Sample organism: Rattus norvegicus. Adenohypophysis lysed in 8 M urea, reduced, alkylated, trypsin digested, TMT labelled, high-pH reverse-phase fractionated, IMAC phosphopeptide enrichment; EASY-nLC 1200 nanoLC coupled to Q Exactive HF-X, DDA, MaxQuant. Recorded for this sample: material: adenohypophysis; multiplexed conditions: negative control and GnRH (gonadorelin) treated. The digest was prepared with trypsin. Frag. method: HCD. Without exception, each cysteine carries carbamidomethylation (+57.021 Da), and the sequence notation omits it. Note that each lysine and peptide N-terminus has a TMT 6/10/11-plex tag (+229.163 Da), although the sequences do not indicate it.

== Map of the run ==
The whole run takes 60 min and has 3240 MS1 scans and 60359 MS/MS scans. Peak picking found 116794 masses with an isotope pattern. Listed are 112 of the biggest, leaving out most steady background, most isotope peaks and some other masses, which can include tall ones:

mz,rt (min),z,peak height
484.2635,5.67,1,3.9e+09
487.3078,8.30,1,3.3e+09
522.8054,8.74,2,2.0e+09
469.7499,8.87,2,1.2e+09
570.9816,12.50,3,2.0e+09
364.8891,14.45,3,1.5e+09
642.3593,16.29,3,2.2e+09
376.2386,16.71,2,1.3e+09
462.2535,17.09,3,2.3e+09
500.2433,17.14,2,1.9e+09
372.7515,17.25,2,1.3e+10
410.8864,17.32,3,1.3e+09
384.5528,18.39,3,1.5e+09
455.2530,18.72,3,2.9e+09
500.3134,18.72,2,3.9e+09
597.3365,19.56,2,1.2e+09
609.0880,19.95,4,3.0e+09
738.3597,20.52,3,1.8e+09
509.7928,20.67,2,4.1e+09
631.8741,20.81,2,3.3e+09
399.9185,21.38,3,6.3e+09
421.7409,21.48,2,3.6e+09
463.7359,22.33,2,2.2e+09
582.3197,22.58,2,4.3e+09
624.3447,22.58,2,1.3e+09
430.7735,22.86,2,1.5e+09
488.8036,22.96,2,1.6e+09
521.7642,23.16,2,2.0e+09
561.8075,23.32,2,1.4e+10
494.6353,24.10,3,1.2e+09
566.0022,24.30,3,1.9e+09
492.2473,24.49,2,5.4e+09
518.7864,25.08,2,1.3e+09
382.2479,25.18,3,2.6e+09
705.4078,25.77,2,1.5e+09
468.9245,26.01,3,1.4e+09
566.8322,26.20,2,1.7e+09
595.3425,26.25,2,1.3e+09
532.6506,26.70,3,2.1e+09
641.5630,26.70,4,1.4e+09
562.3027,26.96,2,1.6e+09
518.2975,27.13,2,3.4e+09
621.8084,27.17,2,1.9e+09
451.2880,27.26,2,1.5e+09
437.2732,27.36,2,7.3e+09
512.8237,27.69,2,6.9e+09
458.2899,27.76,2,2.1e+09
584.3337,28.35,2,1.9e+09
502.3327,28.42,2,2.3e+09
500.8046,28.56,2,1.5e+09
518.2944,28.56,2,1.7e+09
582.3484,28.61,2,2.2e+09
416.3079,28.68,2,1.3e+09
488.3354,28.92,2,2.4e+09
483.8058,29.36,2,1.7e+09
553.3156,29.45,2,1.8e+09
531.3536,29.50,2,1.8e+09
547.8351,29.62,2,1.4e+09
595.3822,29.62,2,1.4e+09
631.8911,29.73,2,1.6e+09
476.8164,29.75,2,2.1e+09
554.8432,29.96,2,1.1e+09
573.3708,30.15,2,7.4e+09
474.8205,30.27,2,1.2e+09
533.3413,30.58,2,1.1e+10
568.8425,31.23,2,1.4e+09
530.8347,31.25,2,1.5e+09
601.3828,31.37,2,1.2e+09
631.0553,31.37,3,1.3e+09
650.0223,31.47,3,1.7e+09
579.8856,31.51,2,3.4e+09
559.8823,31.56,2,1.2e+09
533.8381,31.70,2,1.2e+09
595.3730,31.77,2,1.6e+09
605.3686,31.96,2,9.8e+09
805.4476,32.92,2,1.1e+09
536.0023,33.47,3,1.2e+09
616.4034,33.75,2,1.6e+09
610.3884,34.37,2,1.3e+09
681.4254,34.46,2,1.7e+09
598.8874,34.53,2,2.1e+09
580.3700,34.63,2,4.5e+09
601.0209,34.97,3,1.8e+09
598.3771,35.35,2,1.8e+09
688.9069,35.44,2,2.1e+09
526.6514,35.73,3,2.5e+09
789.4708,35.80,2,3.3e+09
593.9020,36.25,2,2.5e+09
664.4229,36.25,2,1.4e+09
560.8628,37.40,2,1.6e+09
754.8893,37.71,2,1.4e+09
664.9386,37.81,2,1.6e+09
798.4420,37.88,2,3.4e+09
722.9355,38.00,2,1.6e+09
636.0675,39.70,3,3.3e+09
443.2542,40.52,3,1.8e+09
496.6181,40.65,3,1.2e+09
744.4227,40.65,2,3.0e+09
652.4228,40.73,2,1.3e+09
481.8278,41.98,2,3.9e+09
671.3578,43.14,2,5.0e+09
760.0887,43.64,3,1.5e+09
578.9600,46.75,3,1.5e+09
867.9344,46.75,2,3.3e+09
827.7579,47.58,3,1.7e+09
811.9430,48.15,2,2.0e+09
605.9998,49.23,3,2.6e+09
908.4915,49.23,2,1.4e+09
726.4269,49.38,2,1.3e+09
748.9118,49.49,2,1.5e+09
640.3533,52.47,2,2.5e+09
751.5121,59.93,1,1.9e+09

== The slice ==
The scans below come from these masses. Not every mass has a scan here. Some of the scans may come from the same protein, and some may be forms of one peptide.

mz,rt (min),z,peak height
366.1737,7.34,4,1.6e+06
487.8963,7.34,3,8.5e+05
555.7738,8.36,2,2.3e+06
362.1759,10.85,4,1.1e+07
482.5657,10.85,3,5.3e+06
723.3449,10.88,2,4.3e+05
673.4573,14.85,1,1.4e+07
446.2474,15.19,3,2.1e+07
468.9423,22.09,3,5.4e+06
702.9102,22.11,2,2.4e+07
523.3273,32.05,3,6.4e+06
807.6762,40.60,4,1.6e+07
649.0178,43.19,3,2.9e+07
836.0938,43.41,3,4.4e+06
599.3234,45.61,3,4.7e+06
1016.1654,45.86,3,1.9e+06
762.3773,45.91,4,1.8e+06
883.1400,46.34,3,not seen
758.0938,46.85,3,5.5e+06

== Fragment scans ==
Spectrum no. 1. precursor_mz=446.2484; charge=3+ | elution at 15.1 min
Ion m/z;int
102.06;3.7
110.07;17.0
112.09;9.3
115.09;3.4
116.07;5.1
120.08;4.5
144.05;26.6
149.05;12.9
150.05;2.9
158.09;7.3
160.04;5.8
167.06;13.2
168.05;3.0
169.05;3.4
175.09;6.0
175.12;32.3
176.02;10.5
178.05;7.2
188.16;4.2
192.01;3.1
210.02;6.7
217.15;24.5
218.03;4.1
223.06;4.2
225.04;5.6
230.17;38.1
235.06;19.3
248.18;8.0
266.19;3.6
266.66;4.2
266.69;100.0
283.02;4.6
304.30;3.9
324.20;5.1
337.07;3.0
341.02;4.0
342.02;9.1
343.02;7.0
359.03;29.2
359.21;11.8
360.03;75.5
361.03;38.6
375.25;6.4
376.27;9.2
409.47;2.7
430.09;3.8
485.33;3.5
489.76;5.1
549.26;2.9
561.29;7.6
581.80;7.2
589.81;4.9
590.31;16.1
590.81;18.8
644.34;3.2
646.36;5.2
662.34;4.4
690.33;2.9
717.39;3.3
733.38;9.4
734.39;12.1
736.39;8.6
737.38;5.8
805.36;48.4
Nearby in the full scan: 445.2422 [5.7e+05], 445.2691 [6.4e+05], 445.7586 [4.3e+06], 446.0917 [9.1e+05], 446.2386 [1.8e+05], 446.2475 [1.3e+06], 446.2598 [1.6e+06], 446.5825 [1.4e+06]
Assignments: y1 +K (376.27); y2²⁺ +R (266.69); y3²⁺ +D (324.20); b3 +MAE (561.29); b4 +E (690.33); b5 +D (805.36); a4 (662.34); Imm-E (102.06); Imm-R-NH3 (112.09); whole tag (230.17)
Peptide candidates:
* MAEEDRK (80%)

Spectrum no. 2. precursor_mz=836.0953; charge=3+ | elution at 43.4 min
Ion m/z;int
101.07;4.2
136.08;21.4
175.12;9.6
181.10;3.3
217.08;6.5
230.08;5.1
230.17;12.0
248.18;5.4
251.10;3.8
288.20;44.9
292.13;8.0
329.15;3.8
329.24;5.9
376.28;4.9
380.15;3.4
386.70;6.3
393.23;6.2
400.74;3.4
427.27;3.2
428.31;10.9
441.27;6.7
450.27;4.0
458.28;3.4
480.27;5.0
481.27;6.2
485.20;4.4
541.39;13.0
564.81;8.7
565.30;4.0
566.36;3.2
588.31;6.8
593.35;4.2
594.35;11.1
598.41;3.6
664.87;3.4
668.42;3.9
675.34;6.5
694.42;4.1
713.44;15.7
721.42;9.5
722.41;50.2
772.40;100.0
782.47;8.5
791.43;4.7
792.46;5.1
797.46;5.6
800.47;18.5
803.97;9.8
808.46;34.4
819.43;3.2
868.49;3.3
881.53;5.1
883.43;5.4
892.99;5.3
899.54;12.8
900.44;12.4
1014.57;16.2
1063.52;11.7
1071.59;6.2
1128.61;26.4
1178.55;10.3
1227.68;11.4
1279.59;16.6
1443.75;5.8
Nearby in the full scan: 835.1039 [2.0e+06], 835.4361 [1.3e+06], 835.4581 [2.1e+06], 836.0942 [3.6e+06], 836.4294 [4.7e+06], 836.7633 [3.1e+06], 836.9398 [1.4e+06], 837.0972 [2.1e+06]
Assignments: y1 +R (175.12); y2 +I (288.20); y6 (588.31); y7 +S (675.34); y8 +P (772.40); y8²⁺ (386.70); y10 +YQ (1063.52); y11 +D (1178.55); y12 +T (1279.59); b1 +V (329.24); b2 +V (428.31); b3 +L (541.39); b4 +G (598.41); b5 +D (713.44); b6 +S (800.47); b7 +V (899.54); b8 +D (1014.57); b9 +G (1071.59); b10 +G (1128.61); b11 +V (1227.68); b13 +TD (1443.75); y9-NH3 (883.43); b6-H2O (782.47); b7-H2O (881.53); TD internal (217.08); DGG internal (230.08); YQ internal (292.13); VDGG internal (329.15); TDY internal (380.15); PSGGAD internal (485.20); Imm-Q (101.07); Imm-Y (136.08); whole tag (230.17)
Peptide candidates:
* VVLGDSVDGGVTDYQPSGGADIR (99%)

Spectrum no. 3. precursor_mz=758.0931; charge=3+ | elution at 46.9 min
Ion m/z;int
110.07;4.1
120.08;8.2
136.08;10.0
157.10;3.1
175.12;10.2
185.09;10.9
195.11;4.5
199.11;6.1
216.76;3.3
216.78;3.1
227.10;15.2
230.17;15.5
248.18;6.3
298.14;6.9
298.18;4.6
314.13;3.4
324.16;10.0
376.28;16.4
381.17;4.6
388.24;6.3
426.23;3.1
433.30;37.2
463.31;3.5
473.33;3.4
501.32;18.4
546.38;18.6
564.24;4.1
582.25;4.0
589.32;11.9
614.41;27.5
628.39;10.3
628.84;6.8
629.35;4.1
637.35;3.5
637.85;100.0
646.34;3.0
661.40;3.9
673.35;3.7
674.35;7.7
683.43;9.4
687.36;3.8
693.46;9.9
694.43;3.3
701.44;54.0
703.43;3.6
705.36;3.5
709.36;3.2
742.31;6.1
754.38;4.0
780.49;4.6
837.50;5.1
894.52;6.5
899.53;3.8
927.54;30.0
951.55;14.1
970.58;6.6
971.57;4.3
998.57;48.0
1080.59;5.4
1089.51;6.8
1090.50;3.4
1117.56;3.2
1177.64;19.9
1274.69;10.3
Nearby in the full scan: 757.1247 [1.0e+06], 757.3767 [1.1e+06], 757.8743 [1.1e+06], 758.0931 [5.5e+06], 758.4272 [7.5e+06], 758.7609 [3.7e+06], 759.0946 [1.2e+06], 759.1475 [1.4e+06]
Assignments: y1 +K (376.28); y2 +G (433.30); y3 +L (546.38); y4 +F (693.46); y5 +S (780.49); y6 +G (837.50); y7 +G (894.52); y8 +G (951.55); y9 +E (1080.59); y10 +P (1177.64); y10²⁺ (589.32); y11 +P (1274.69); y11²⁺ (637.85); b2 +SA (388.24); b3 +L (501.32); b4 +L (614.41); b5 +S (701.44); b7 +PE (927.54); b8 +A (998.57); y11-H2O²⁺ (628.84); b5-H2O (683.43); a3 (473.33); a8 (970.58); SP-CO internal (157.10); SP internal (185.09); PP internal (195.11); PE-CO internal (199.11); PE internal (227.10); PEA internal (298.14); LSP internal (298.18); SPE internal (314.13); PPE internal (324.16); PPEG internal (381.17); Imm-F (120.08); whole tag (230.17)
Peptide candidates:
* SALLSPEAPPEGGGSFLGK (99%)

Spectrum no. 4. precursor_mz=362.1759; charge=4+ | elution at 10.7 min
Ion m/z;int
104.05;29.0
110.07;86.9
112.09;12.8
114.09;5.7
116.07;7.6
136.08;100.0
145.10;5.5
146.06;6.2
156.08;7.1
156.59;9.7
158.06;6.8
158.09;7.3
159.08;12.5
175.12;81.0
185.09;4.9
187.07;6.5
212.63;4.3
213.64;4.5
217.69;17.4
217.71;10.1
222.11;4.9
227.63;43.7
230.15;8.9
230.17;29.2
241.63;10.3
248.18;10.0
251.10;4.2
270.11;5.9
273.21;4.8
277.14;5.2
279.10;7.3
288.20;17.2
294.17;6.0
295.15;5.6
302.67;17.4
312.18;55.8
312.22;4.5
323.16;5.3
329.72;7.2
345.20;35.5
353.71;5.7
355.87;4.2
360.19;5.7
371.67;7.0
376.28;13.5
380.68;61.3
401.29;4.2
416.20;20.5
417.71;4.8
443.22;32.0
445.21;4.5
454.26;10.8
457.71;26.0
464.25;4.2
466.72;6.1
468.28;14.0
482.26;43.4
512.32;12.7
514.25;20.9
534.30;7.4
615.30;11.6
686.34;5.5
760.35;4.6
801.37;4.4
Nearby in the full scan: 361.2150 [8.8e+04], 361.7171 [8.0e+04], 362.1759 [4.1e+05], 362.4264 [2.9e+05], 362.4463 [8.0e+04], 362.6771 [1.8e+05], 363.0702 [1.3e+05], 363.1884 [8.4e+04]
Assignments: y1 +R (175.12); y2 +H (312.18); y2²⁺ (156.59); y3 +M (443.22); y3²⁺ (222.11); y4 +A (514.25); y5 +T (615.30); y6 +A (686.34); y7 +D (801.37); b1 +D (345.20); b2 +H (482.26); b2²⁺ (241.63); b3²⁺ +Y (323.16); b4 +D (760.35); b4²⁺ (380.68); b5²⁺ +A (416.20); b6²⁺ +T (466.72); y1-NH3 (158.09); y2-H2O (294.17); y2-NH3 (295.15); b2-H2O (464.25); b4-H2O²⁺ (371.67); b6-H2O²⁺ (457.71); a2 (454.26); DA-CO internal (159.08); DA internal (187.07); YD-CO internal (251.10); YD internal (279.10); Imm-M (104.05); Imm-H (110.07); Imm-R-NH3 (112.09); Imm-Y (136.08); whole tag (230.17)
Peptide candidates:
* DHYDATAMHR (99%)

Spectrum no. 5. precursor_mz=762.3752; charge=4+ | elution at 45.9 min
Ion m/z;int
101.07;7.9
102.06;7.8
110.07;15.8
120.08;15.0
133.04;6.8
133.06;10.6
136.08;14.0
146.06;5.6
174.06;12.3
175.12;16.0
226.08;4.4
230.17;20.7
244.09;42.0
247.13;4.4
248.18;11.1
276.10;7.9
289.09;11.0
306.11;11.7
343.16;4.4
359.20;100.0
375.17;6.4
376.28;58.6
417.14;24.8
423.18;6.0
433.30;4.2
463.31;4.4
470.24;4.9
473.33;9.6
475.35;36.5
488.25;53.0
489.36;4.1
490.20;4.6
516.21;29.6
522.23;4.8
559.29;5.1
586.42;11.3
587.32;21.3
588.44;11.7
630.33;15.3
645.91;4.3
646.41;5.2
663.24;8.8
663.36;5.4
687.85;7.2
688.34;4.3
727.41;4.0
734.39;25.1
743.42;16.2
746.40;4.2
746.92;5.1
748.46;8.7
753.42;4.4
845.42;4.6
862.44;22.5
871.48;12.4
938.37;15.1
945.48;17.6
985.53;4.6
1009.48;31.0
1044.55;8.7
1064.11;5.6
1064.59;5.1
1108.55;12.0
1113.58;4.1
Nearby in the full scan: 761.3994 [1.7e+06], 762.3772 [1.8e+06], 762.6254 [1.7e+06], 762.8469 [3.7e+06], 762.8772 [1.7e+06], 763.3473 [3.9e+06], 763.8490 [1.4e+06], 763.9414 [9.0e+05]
Assignments: y1 +K (376.28); y2 +V (475.35); y3 +L (588.44); y4 +C (748.46); b3 +AEE (559.29); b4 +A (630.33); b5 +L (743.42); b6 +Q (871.48); b7 +N (985.53); b8 +Q (1113.58); Imm-Q (101.07); Imm-E (102.06); Imm-F (120.08); Imm-C(cam) (133.04); Imm-Y (136.08); whole tag (230.17)
Peptide candidates:
* AEEALQNQNFTDYSVDDECLVK (90%)

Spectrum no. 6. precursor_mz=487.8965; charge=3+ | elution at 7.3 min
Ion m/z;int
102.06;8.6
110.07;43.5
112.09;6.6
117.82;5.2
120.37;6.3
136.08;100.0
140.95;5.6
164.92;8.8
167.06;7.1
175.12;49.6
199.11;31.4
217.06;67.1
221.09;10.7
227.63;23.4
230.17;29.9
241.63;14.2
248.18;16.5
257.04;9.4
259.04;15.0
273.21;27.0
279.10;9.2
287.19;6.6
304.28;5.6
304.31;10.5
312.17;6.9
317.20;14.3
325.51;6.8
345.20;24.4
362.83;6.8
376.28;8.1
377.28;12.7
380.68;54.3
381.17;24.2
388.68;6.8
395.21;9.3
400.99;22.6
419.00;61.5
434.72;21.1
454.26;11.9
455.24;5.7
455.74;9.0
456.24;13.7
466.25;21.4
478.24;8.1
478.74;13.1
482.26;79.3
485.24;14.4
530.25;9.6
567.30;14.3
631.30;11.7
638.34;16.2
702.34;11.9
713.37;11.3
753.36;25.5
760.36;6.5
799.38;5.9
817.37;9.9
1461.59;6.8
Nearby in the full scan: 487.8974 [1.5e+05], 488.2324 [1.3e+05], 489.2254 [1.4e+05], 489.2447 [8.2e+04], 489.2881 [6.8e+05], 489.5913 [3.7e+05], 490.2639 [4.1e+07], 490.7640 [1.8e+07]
Against scan 4, this peptide measures about 15.99 Da heavier. Recurring here: scan 4's b1, b2, b2²⁺, b4, b4²⁺ and y1. Moved by the same mass: that scan's y4 to 530.25, y5 to 631.30, y6 to 702.34, y7 to 817.37.
Assignments: y1 +R (175.12); y4 +AM(+15.99)H (530.25); y5 +T (631.30); y6 +A (702.34); y7 +D (817.37); b1 +D (345.20); b2 +H (482.26); b2²⁺ (241.63); b4 +YD (760.36); b4²⁺ (380.68); y3-CH4SO (395.21); y4-CH4SO (466.25); y5-CH4SO (567.30); y6-CH4SO (638.34); y7-CH4SO (753.36); a1 (317.20); a2 (454.26); Imm-H (110.07); Imm-R-NH3 (112.09); Imm-Y (136.08); whole tag (230.17)
Peptide candidates:
* DHYDATAM(+15.99)HR (99%)

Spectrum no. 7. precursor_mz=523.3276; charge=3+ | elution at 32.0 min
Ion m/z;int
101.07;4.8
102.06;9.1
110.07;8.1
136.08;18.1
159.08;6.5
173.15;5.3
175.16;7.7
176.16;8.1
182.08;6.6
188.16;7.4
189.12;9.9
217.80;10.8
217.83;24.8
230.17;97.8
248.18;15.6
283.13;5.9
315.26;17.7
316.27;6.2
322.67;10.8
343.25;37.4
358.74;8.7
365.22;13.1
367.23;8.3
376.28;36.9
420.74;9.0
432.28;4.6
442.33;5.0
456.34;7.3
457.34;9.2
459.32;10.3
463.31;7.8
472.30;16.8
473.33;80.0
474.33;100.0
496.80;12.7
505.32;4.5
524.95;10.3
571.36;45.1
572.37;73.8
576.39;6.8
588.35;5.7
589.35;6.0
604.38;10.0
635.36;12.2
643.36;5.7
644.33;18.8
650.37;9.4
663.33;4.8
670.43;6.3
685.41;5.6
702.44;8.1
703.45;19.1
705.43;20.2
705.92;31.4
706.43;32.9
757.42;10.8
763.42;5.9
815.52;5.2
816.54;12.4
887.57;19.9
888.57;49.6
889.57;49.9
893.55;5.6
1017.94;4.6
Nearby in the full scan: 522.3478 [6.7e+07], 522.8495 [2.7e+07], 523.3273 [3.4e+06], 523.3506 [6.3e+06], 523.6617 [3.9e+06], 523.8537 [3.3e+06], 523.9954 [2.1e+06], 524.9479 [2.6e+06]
Assignments: y1 +K (376.28); y2 +S (463.31); y3 +L (576.39); y4 +E (705.43); b2²⁺ +KE (358.74); b4²⁺ +FE (496.80); Imm-E (102.06); whole tag (230.17)
Peptide candidates:
* KEFELSK (80%)

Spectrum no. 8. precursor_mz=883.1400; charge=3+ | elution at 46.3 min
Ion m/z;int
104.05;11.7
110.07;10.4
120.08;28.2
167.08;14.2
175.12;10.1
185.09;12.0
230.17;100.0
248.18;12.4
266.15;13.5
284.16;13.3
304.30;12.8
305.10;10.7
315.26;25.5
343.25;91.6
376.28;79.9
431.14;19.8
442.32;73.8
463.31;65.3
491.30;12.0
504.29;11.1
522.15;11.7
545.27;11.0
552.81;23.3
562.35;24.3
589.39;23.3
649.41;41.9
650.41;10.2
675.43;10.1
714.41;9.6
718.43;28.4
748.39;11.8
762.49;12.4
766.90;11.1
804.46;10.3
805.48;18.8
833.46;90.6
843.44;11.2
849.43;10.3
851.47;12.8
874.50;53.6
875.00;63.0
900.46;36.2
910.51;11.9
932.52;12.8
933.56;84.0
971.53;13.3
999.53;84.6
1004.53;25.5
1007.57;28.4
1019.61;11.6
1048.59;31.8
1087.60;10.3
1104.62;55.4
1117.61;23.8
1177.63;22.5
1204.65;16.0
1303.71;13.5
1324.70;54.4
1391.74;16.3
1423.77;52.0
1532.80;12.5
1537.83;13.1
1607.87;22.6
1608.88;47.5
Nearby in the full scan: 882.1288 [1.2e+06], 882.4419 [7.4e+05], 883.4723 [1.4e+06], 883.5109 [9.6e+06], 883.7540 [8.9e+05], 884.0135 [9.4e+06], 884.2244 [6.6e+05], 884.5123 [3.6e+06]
Assignments: y8 (910.51); y9 +P (1007.57); y9²⁺ (504.29); y10 +P (1104.62); y10²⁺ (552.81); b1 +L (343.25); b4 +NEQ (714.41); b5 +E (843.44); b6 +G (900.46); b7 +V (999.53); y10-NH3 (1087.60); a1 (315.26); VPS-H2O internal (266.15); VPS internal (284.16); PSVFN internal (545.27); Imm-F (120.08); whole tag (230.17)
Peptide candidates:
* LNEQEGVPSVFNPPPSRPLQVN (90%)

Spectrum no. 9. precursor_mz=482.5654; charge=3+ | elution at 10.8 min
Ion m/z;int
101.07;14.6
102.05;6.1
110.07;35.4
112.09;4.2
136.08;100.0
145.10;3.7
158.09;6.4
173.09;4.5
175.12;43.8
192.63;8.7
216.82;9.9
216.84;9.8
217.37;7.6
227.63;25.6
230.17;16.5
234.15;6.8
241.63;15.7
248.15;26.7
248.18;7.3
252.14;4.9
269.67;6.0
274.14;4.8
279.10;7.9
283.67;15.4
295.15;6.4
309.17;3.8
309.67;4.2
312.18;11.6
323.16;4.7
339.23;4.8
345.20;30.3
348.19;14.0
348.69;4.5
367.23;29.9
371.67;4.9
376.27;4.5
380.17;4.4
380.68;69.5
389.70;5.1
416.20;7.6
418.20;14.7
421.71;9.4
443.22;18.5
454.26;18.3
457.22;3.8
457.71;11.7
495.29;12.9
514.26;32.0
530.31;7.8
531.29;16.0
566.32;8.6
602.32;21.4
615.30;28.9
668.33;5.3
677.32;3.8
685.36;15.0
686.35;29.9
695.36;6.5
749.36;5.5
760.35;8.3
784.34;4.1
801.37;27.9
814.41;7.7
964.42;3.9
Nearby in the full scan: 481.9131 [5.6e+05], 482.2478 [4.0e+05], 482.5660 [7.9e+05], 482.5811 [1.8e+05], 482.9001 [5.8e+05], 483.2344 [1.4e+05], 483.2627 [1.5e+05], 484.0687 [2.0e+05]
Same neutral mass as scan 4, in a different charge state and at about the same time. Recurring here: scan 4's b5²⁺, y1, y2, y3, y4, y5, y6 and y7.
Assignments: y1 +R (175.12); y2 +H (312.18); y3 +M (443.22); y4 +A (514.26); y5 +T (615.30); y6 +A (686.35); y7 +D (801.37); y8 +Y (964.42); b1 +D (345.20); b2²⁺ +H (241.63); b3²⁺ +Y (323.16); b4 +D (760.35); b4²⁺ (380.68); b5²⁺ +A (416.20); y1-NH3 (158.09); y2-NH3 (295.15); y6-H2O (668.33); y7-NH3 (784.34); b4-H2O²⁺ (371.67); b6-H2O²⁺ (457.71); a2 (454.26); AT-CO internal (145.10); AT internal (173.09); YD internal (279.10); Imm-H (110.07); Imm-R-NH3 (112.09); Imm-Y (136.08); whole tag (230.17)
Peptide candidates:
* DHYDATAMHR (99%)
Apparently also in the isolation window: HQAEM(+15.99)ALNER/3 at m/z 481.91, with y3 (418.20); b2 (495.29); y4 (531.29); b3 (566.32); y5 (602.32); y6 (749.36)

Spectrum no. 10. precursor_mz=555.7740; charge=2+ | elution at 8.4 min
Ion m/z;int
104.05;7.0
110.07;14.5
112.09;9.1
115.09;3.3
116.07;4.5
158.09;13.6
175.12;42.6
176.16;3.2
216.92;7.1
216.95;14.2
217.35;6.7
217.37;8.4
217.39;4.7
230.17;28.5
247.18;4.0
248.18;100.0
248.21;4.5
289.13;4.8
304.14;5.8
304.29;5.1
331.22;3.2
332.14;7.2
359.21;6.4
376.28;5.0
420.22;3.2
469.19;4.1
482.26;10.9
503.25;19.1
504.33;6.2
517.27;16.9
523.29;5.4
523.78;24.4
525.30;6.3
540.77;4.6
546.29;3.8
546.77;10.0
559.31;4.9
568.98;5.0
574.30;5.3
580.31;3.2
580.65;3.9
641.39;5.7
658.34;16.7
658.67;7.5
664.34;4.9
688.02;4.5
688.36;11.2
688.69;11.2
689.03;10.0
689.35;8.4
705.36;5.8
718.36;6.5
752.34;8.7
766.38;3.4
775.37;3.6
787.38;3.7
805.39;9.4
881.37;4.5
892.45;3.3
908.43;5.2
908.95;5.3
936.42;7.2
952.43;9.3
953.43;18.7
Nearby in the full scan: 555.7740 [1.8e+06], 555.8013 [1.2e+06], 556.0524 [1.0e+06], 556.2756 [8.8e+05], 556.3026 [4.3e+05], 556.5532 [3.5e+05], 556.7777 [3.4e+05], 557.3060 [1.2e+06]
Assignments: y1 +R (175.12); y8 (752.34); b1 +E (359.21); b4 +GAS (574.30); b6 +GS (718.36); b7 +S (805.39); b8 +M (936.42); y1-NH3 (158.09); y2-NH3 (289.13); b7-H2O (787.38); a1 (331.22); a8 (908.43); precursor-H2O²⁺ (546.77); Imm-M (104.05); Imm-R-NH3 (112.09); whole tag (230.17)
Peptide candidates:
* EGASGSSMR (95%)

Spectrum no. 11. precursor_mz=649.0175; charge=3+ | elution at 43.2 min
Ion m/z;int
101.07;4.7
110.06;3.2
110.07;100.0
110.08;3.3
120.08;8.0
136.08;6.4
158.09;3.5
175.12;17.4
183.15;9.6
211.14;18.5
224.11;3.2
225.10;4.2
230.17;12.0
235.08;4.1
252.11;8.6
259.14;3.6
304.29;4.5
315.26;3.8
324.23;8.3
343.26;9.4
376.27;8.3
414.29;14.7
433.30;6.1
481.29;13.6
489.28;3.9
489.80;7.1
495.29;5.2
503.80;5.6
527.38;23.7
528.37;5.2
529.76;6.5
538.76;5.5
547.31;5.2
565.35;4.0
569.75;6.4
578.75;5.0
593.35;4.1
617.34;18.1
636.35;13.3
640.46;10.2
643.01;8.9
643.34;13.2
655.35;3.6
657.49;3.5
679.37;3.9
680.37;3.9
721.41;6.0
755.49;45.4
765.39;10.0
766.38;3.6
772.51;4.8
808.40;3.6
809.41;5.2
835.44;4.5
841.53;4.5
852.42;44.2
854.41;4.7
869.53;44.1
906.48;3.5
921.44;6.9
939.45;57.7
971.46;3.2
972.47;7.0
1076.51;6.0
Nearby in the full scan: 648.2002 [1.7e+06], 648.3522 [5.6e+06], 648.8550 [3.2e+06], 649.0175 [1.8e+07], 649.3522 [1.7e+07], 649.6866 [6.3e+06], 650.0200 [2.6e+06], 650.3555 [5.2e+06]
Assignments: y1 +R (175.12); y4 +NVT (489.28); y5 +F (636.35); y6 +E (765.39); y7 +S (852.42); y8 +S (939.45); y9 +H (1076.51); y9²⁺ (538.76); y13²⁺ (766.38); b1 +L (343.26); b2 +A (414.29); b3 +L (527.38); b4 +L (640.46); b5 +D (755.49); b6 +N (869.53); b7²⁺ +H (503.80); b8²⁺ +S (547.31); b10²⁺ +SE (655.35); b13²⁺ +FNV (835.44); y1-NH3 (158.09); y2-NH3 (259.14); y8-H2O (921.44); y9-H2O²⁺ (529.76); b7-NH3²⁺ (495.29); a1 (315.26); a6 (841.53); precursor-H2O³⁺ (643.01); precursor-NH3³⁺ (643.34); NH-CO internal (224.11); HS internal (225.10); NH internal (252.11); Imm-H (110.07); Imm-F (120.08); whole tag (230.17)
Peptide candidates:
* LALLDNHSSEFNVTR (99%)

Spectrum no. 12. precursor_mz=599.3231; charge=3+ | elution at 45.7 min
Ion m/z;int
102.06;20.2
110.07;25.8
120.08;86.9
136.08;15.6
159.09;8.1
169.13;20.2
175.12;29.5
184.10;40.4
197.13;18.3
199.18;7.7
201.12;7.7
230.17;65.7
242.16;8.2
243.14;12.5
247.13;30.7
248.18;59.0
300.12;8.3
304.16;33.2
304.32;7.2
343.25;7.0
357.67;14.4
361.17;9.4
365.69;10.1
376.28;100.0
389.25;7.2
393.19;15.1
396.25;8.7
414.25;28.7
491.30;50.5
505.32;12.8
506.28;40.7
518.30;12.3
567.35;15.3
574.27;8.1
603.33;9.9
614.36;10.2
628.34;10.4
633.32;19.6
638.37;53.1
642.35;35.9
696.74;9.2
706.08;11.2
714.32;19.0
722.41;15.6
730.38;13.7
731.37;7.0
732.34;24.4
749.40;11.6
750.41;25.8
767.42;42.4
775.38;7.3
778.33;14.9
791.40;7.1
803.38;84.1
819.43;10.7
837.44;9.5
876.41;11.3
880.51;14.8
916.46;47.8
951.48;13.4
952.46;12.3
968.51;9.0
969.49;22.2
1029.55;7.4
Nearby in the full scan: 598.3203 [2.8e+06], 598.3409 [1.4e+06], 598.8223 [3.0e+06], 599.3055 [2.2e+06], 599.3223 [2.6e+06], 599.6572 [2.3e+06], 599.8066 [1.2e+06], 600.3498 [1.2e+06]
Assignments: y1 +K (376.28); y2 +D (491.30); y3 +F (638.37); y4 +E (767.42); y5 +L (880.51); b3 +DNN(+0.98) (574.27); b5 +GT (732.34); b6 +A (803.38); b7 +L (916.46); b8 +L (1029.55); y4-H2O (749.40); y9-NH3²⁺ (603.33); b5-H2O (714.32); a6 (775.38); Imm-E (102.06); Imm-F (120.08); whole tag (230.17)
Peptide candidates:
* DNN(+0.98)GTALLEFDK (85%)
* DN(+0.98)NGTALLEFDK (10%)
Same sequence; the site is what is uncertain.

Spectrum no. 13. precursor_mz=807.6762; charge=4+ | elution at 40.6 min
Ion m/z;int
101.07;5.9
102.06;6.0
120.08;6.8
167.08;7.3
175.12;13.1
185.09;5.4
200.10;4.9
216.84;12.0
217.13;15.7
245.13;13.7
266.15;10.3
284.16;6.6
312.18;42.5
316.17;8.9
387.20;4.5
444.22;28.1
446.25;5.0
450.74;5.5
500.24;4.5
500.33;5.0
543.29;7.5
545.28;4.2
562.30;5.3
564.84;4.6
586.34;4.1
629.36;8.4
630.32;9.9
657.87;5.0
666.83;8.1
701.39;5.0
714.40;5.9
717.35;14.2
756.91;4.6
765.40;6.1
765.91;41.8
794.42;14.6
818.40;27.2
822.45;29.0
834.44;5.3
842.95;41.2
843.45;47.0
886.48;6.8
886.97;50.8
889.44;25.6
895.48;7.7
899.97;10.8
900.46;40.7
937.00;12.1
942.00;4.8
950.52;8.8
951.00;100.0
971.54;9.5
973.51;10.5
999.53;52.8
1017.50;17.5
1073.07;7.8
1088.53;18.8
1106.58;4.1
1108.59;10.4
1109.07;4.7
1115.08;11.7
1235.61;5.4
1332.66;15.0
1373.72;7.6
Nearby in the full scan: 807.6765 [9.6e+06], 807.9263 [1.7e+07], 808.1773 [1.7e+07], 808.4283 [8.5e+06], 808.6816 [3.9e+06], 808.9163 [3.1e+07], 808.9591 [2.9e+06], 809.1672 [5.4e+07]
Relative to scan 8, this peptide measures about 580.28 Da heavier. The peaks in common include that scan's b4, b5, b6 and b7. Shifted by that mass, divided by the ion's charge: that scan's y9²⁺ to 794.42 (y14²⁺ here), y10²⁺ to 842.95 (y15²⁺ here).
Assignments: y1 +R (175.12); y2 +H (312.18); y14²⁺ (794.42); y15²⁺ +P (842.95); y15³⁺ (562.30); y16²⁺ +N (899.97); y17²⁺ +F (973.51); y20²⁺ +PSV (1115.08); b3 +LNE (586.34); b4 +Q (714.40); b5 +E (843.45); b6 +G (900.46); b7 +V (999.53); y15-NH3²⁺ (834.44); y20-NH3²⁺ (1106.58); a7 (971.54); VPS-H2O internal (266.15); VPS internal (284.16); PSVFN internal (545.28); Imm-Q (101.07); Imm-E (102.06); Imm-F (120.08)
Peptide candidates:
* LNEQEGVPSVFNPPPSRPLQVNTADHR (90%)

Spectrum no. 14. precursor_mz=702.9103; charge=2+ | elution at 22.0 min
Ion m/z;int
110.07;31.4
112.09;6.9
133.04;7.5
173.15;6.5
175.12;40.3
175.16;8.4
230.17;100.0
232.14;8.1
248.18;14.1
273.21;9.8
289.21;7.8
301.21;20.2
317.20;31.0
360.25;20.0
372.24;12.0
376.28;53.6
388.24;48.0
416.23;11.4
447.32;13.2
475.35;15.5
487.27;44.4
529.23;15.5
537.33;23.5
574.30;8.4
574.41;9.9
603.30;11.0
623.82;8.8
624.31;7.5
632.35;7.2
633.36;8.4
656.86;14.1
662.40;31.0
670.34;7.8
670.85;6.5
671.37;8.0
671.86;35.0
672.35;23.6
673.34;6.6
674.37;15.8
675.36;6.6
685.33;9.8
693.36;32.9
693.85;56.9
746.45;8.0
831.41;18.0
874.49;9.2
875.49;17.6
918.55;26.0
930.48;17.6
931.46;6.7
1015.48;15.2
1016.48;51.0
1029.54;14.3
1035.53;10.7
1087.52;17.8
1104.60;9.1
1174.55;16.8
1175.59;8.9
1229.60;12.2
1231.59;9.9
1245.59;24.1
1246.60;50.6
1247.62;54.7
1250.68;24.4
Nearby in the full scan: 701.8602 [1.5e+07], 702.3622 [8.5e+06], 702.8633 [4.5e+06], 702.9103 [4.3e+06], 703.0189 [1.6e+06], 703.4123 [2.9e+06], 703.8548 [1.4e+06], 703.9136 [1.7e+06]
Assignments: y1 +K (376.28); y2 +V (475.35); y3 +V (574.41); y6 +TNE (918.55); y8 +AD (1104.60); b1 +A (301.21); b2 +A (372.24); b3 +D (487.27); b6 +TNE (831.41); b7 +V (930.48); b8 +V (1029.54); a1 (273.21); whole tag (230.17)
Peptide candidates:
* AADTNEVVK (99%)

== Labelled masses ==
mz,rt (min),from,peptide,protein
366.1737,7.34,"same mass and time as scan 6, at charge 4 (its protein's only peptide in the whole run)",DHYDATAM(+15.99)HR,Psmd10 (rests on one peptide)
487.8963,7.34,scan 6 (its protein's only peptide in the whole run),DHYDATAM(+15.99)HR,Psmd10 (rests on one peptide)
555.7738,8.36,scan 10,EGASGSSMR,Ttc39b
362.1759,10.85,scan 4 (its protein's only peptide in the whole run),DHYDATAMHR,Psmd10 (rests on one peptide)
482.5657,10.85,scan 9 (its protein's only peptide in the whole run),DHYDATAMHR,Psmd10 (rests on one peptide)
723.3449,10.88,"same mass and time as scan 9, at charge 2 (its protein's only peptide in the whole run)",DHYDATAMHR,Psmd10 (rests on one peptide)
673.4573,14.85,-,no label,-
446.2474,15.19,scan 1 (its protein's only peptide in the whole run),MAEEDRK (uncertain),"Dhx16, if the peptide is right (rests on one peptide)"
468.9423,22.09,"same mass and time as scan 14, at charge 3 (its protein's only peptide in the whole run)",AADTNEVVK,Inpp5a (rests on one peptide)
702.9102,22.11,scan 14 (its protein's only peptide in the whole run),AADTNEVVK,Inpp5a (rests on one peptide)
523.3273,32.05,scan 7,KEFELSK (uncertain),"Lonp1, if the peptide is right"
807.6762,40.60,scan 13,LNEQEGVPSVFNPPPSRPLQVNTADHR,Faf2
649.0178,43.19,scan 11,LALLDNHSSEFNVTR,Lonp1
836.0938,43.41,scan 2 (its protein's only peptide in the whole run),VVLGDSVDGGVTDYQPSGGADIR,Camlg (rests on one peptide)
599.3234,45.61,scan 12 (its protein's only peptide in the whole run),DNN(+0.98)GTALLEFDK (site uncertain),Inpp5a (rests on one peptide)
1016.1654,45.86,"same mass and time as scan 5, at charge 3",AEEALQNQNFTDYSVDDECLVK,Ttc39b
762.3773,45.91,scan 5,AEEALQNQNFTDYSVDDECLVK,Ttc39b
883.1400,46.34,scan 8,LNEQEGVPSVFNPPPSRPLQVN,Faf2
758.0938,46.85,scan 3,SALLSPEAPPEGGGSFLGK,Endod1

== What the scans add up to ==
- Scans 5 and 10: 2 peptides of Tetratricopeptide repeat protein 39B (Ttc39b, D3ZC96). These scans cover residues 276-284 and 502-523 of its 617 residues.
- Scans 8 and 13: 2 peptides of Fas associated factor family member 2 (Faf2, A0A0G2JTA0). These scans cover residues 51-77 of its 445 residues.
- Scans 12 and 14: 2 peptides of Inositol polyphosphate-5-phosphatase A (Inpp5a, D3ZZX1). These scans cover residues 257-265 and 296-307 of its 412 residues.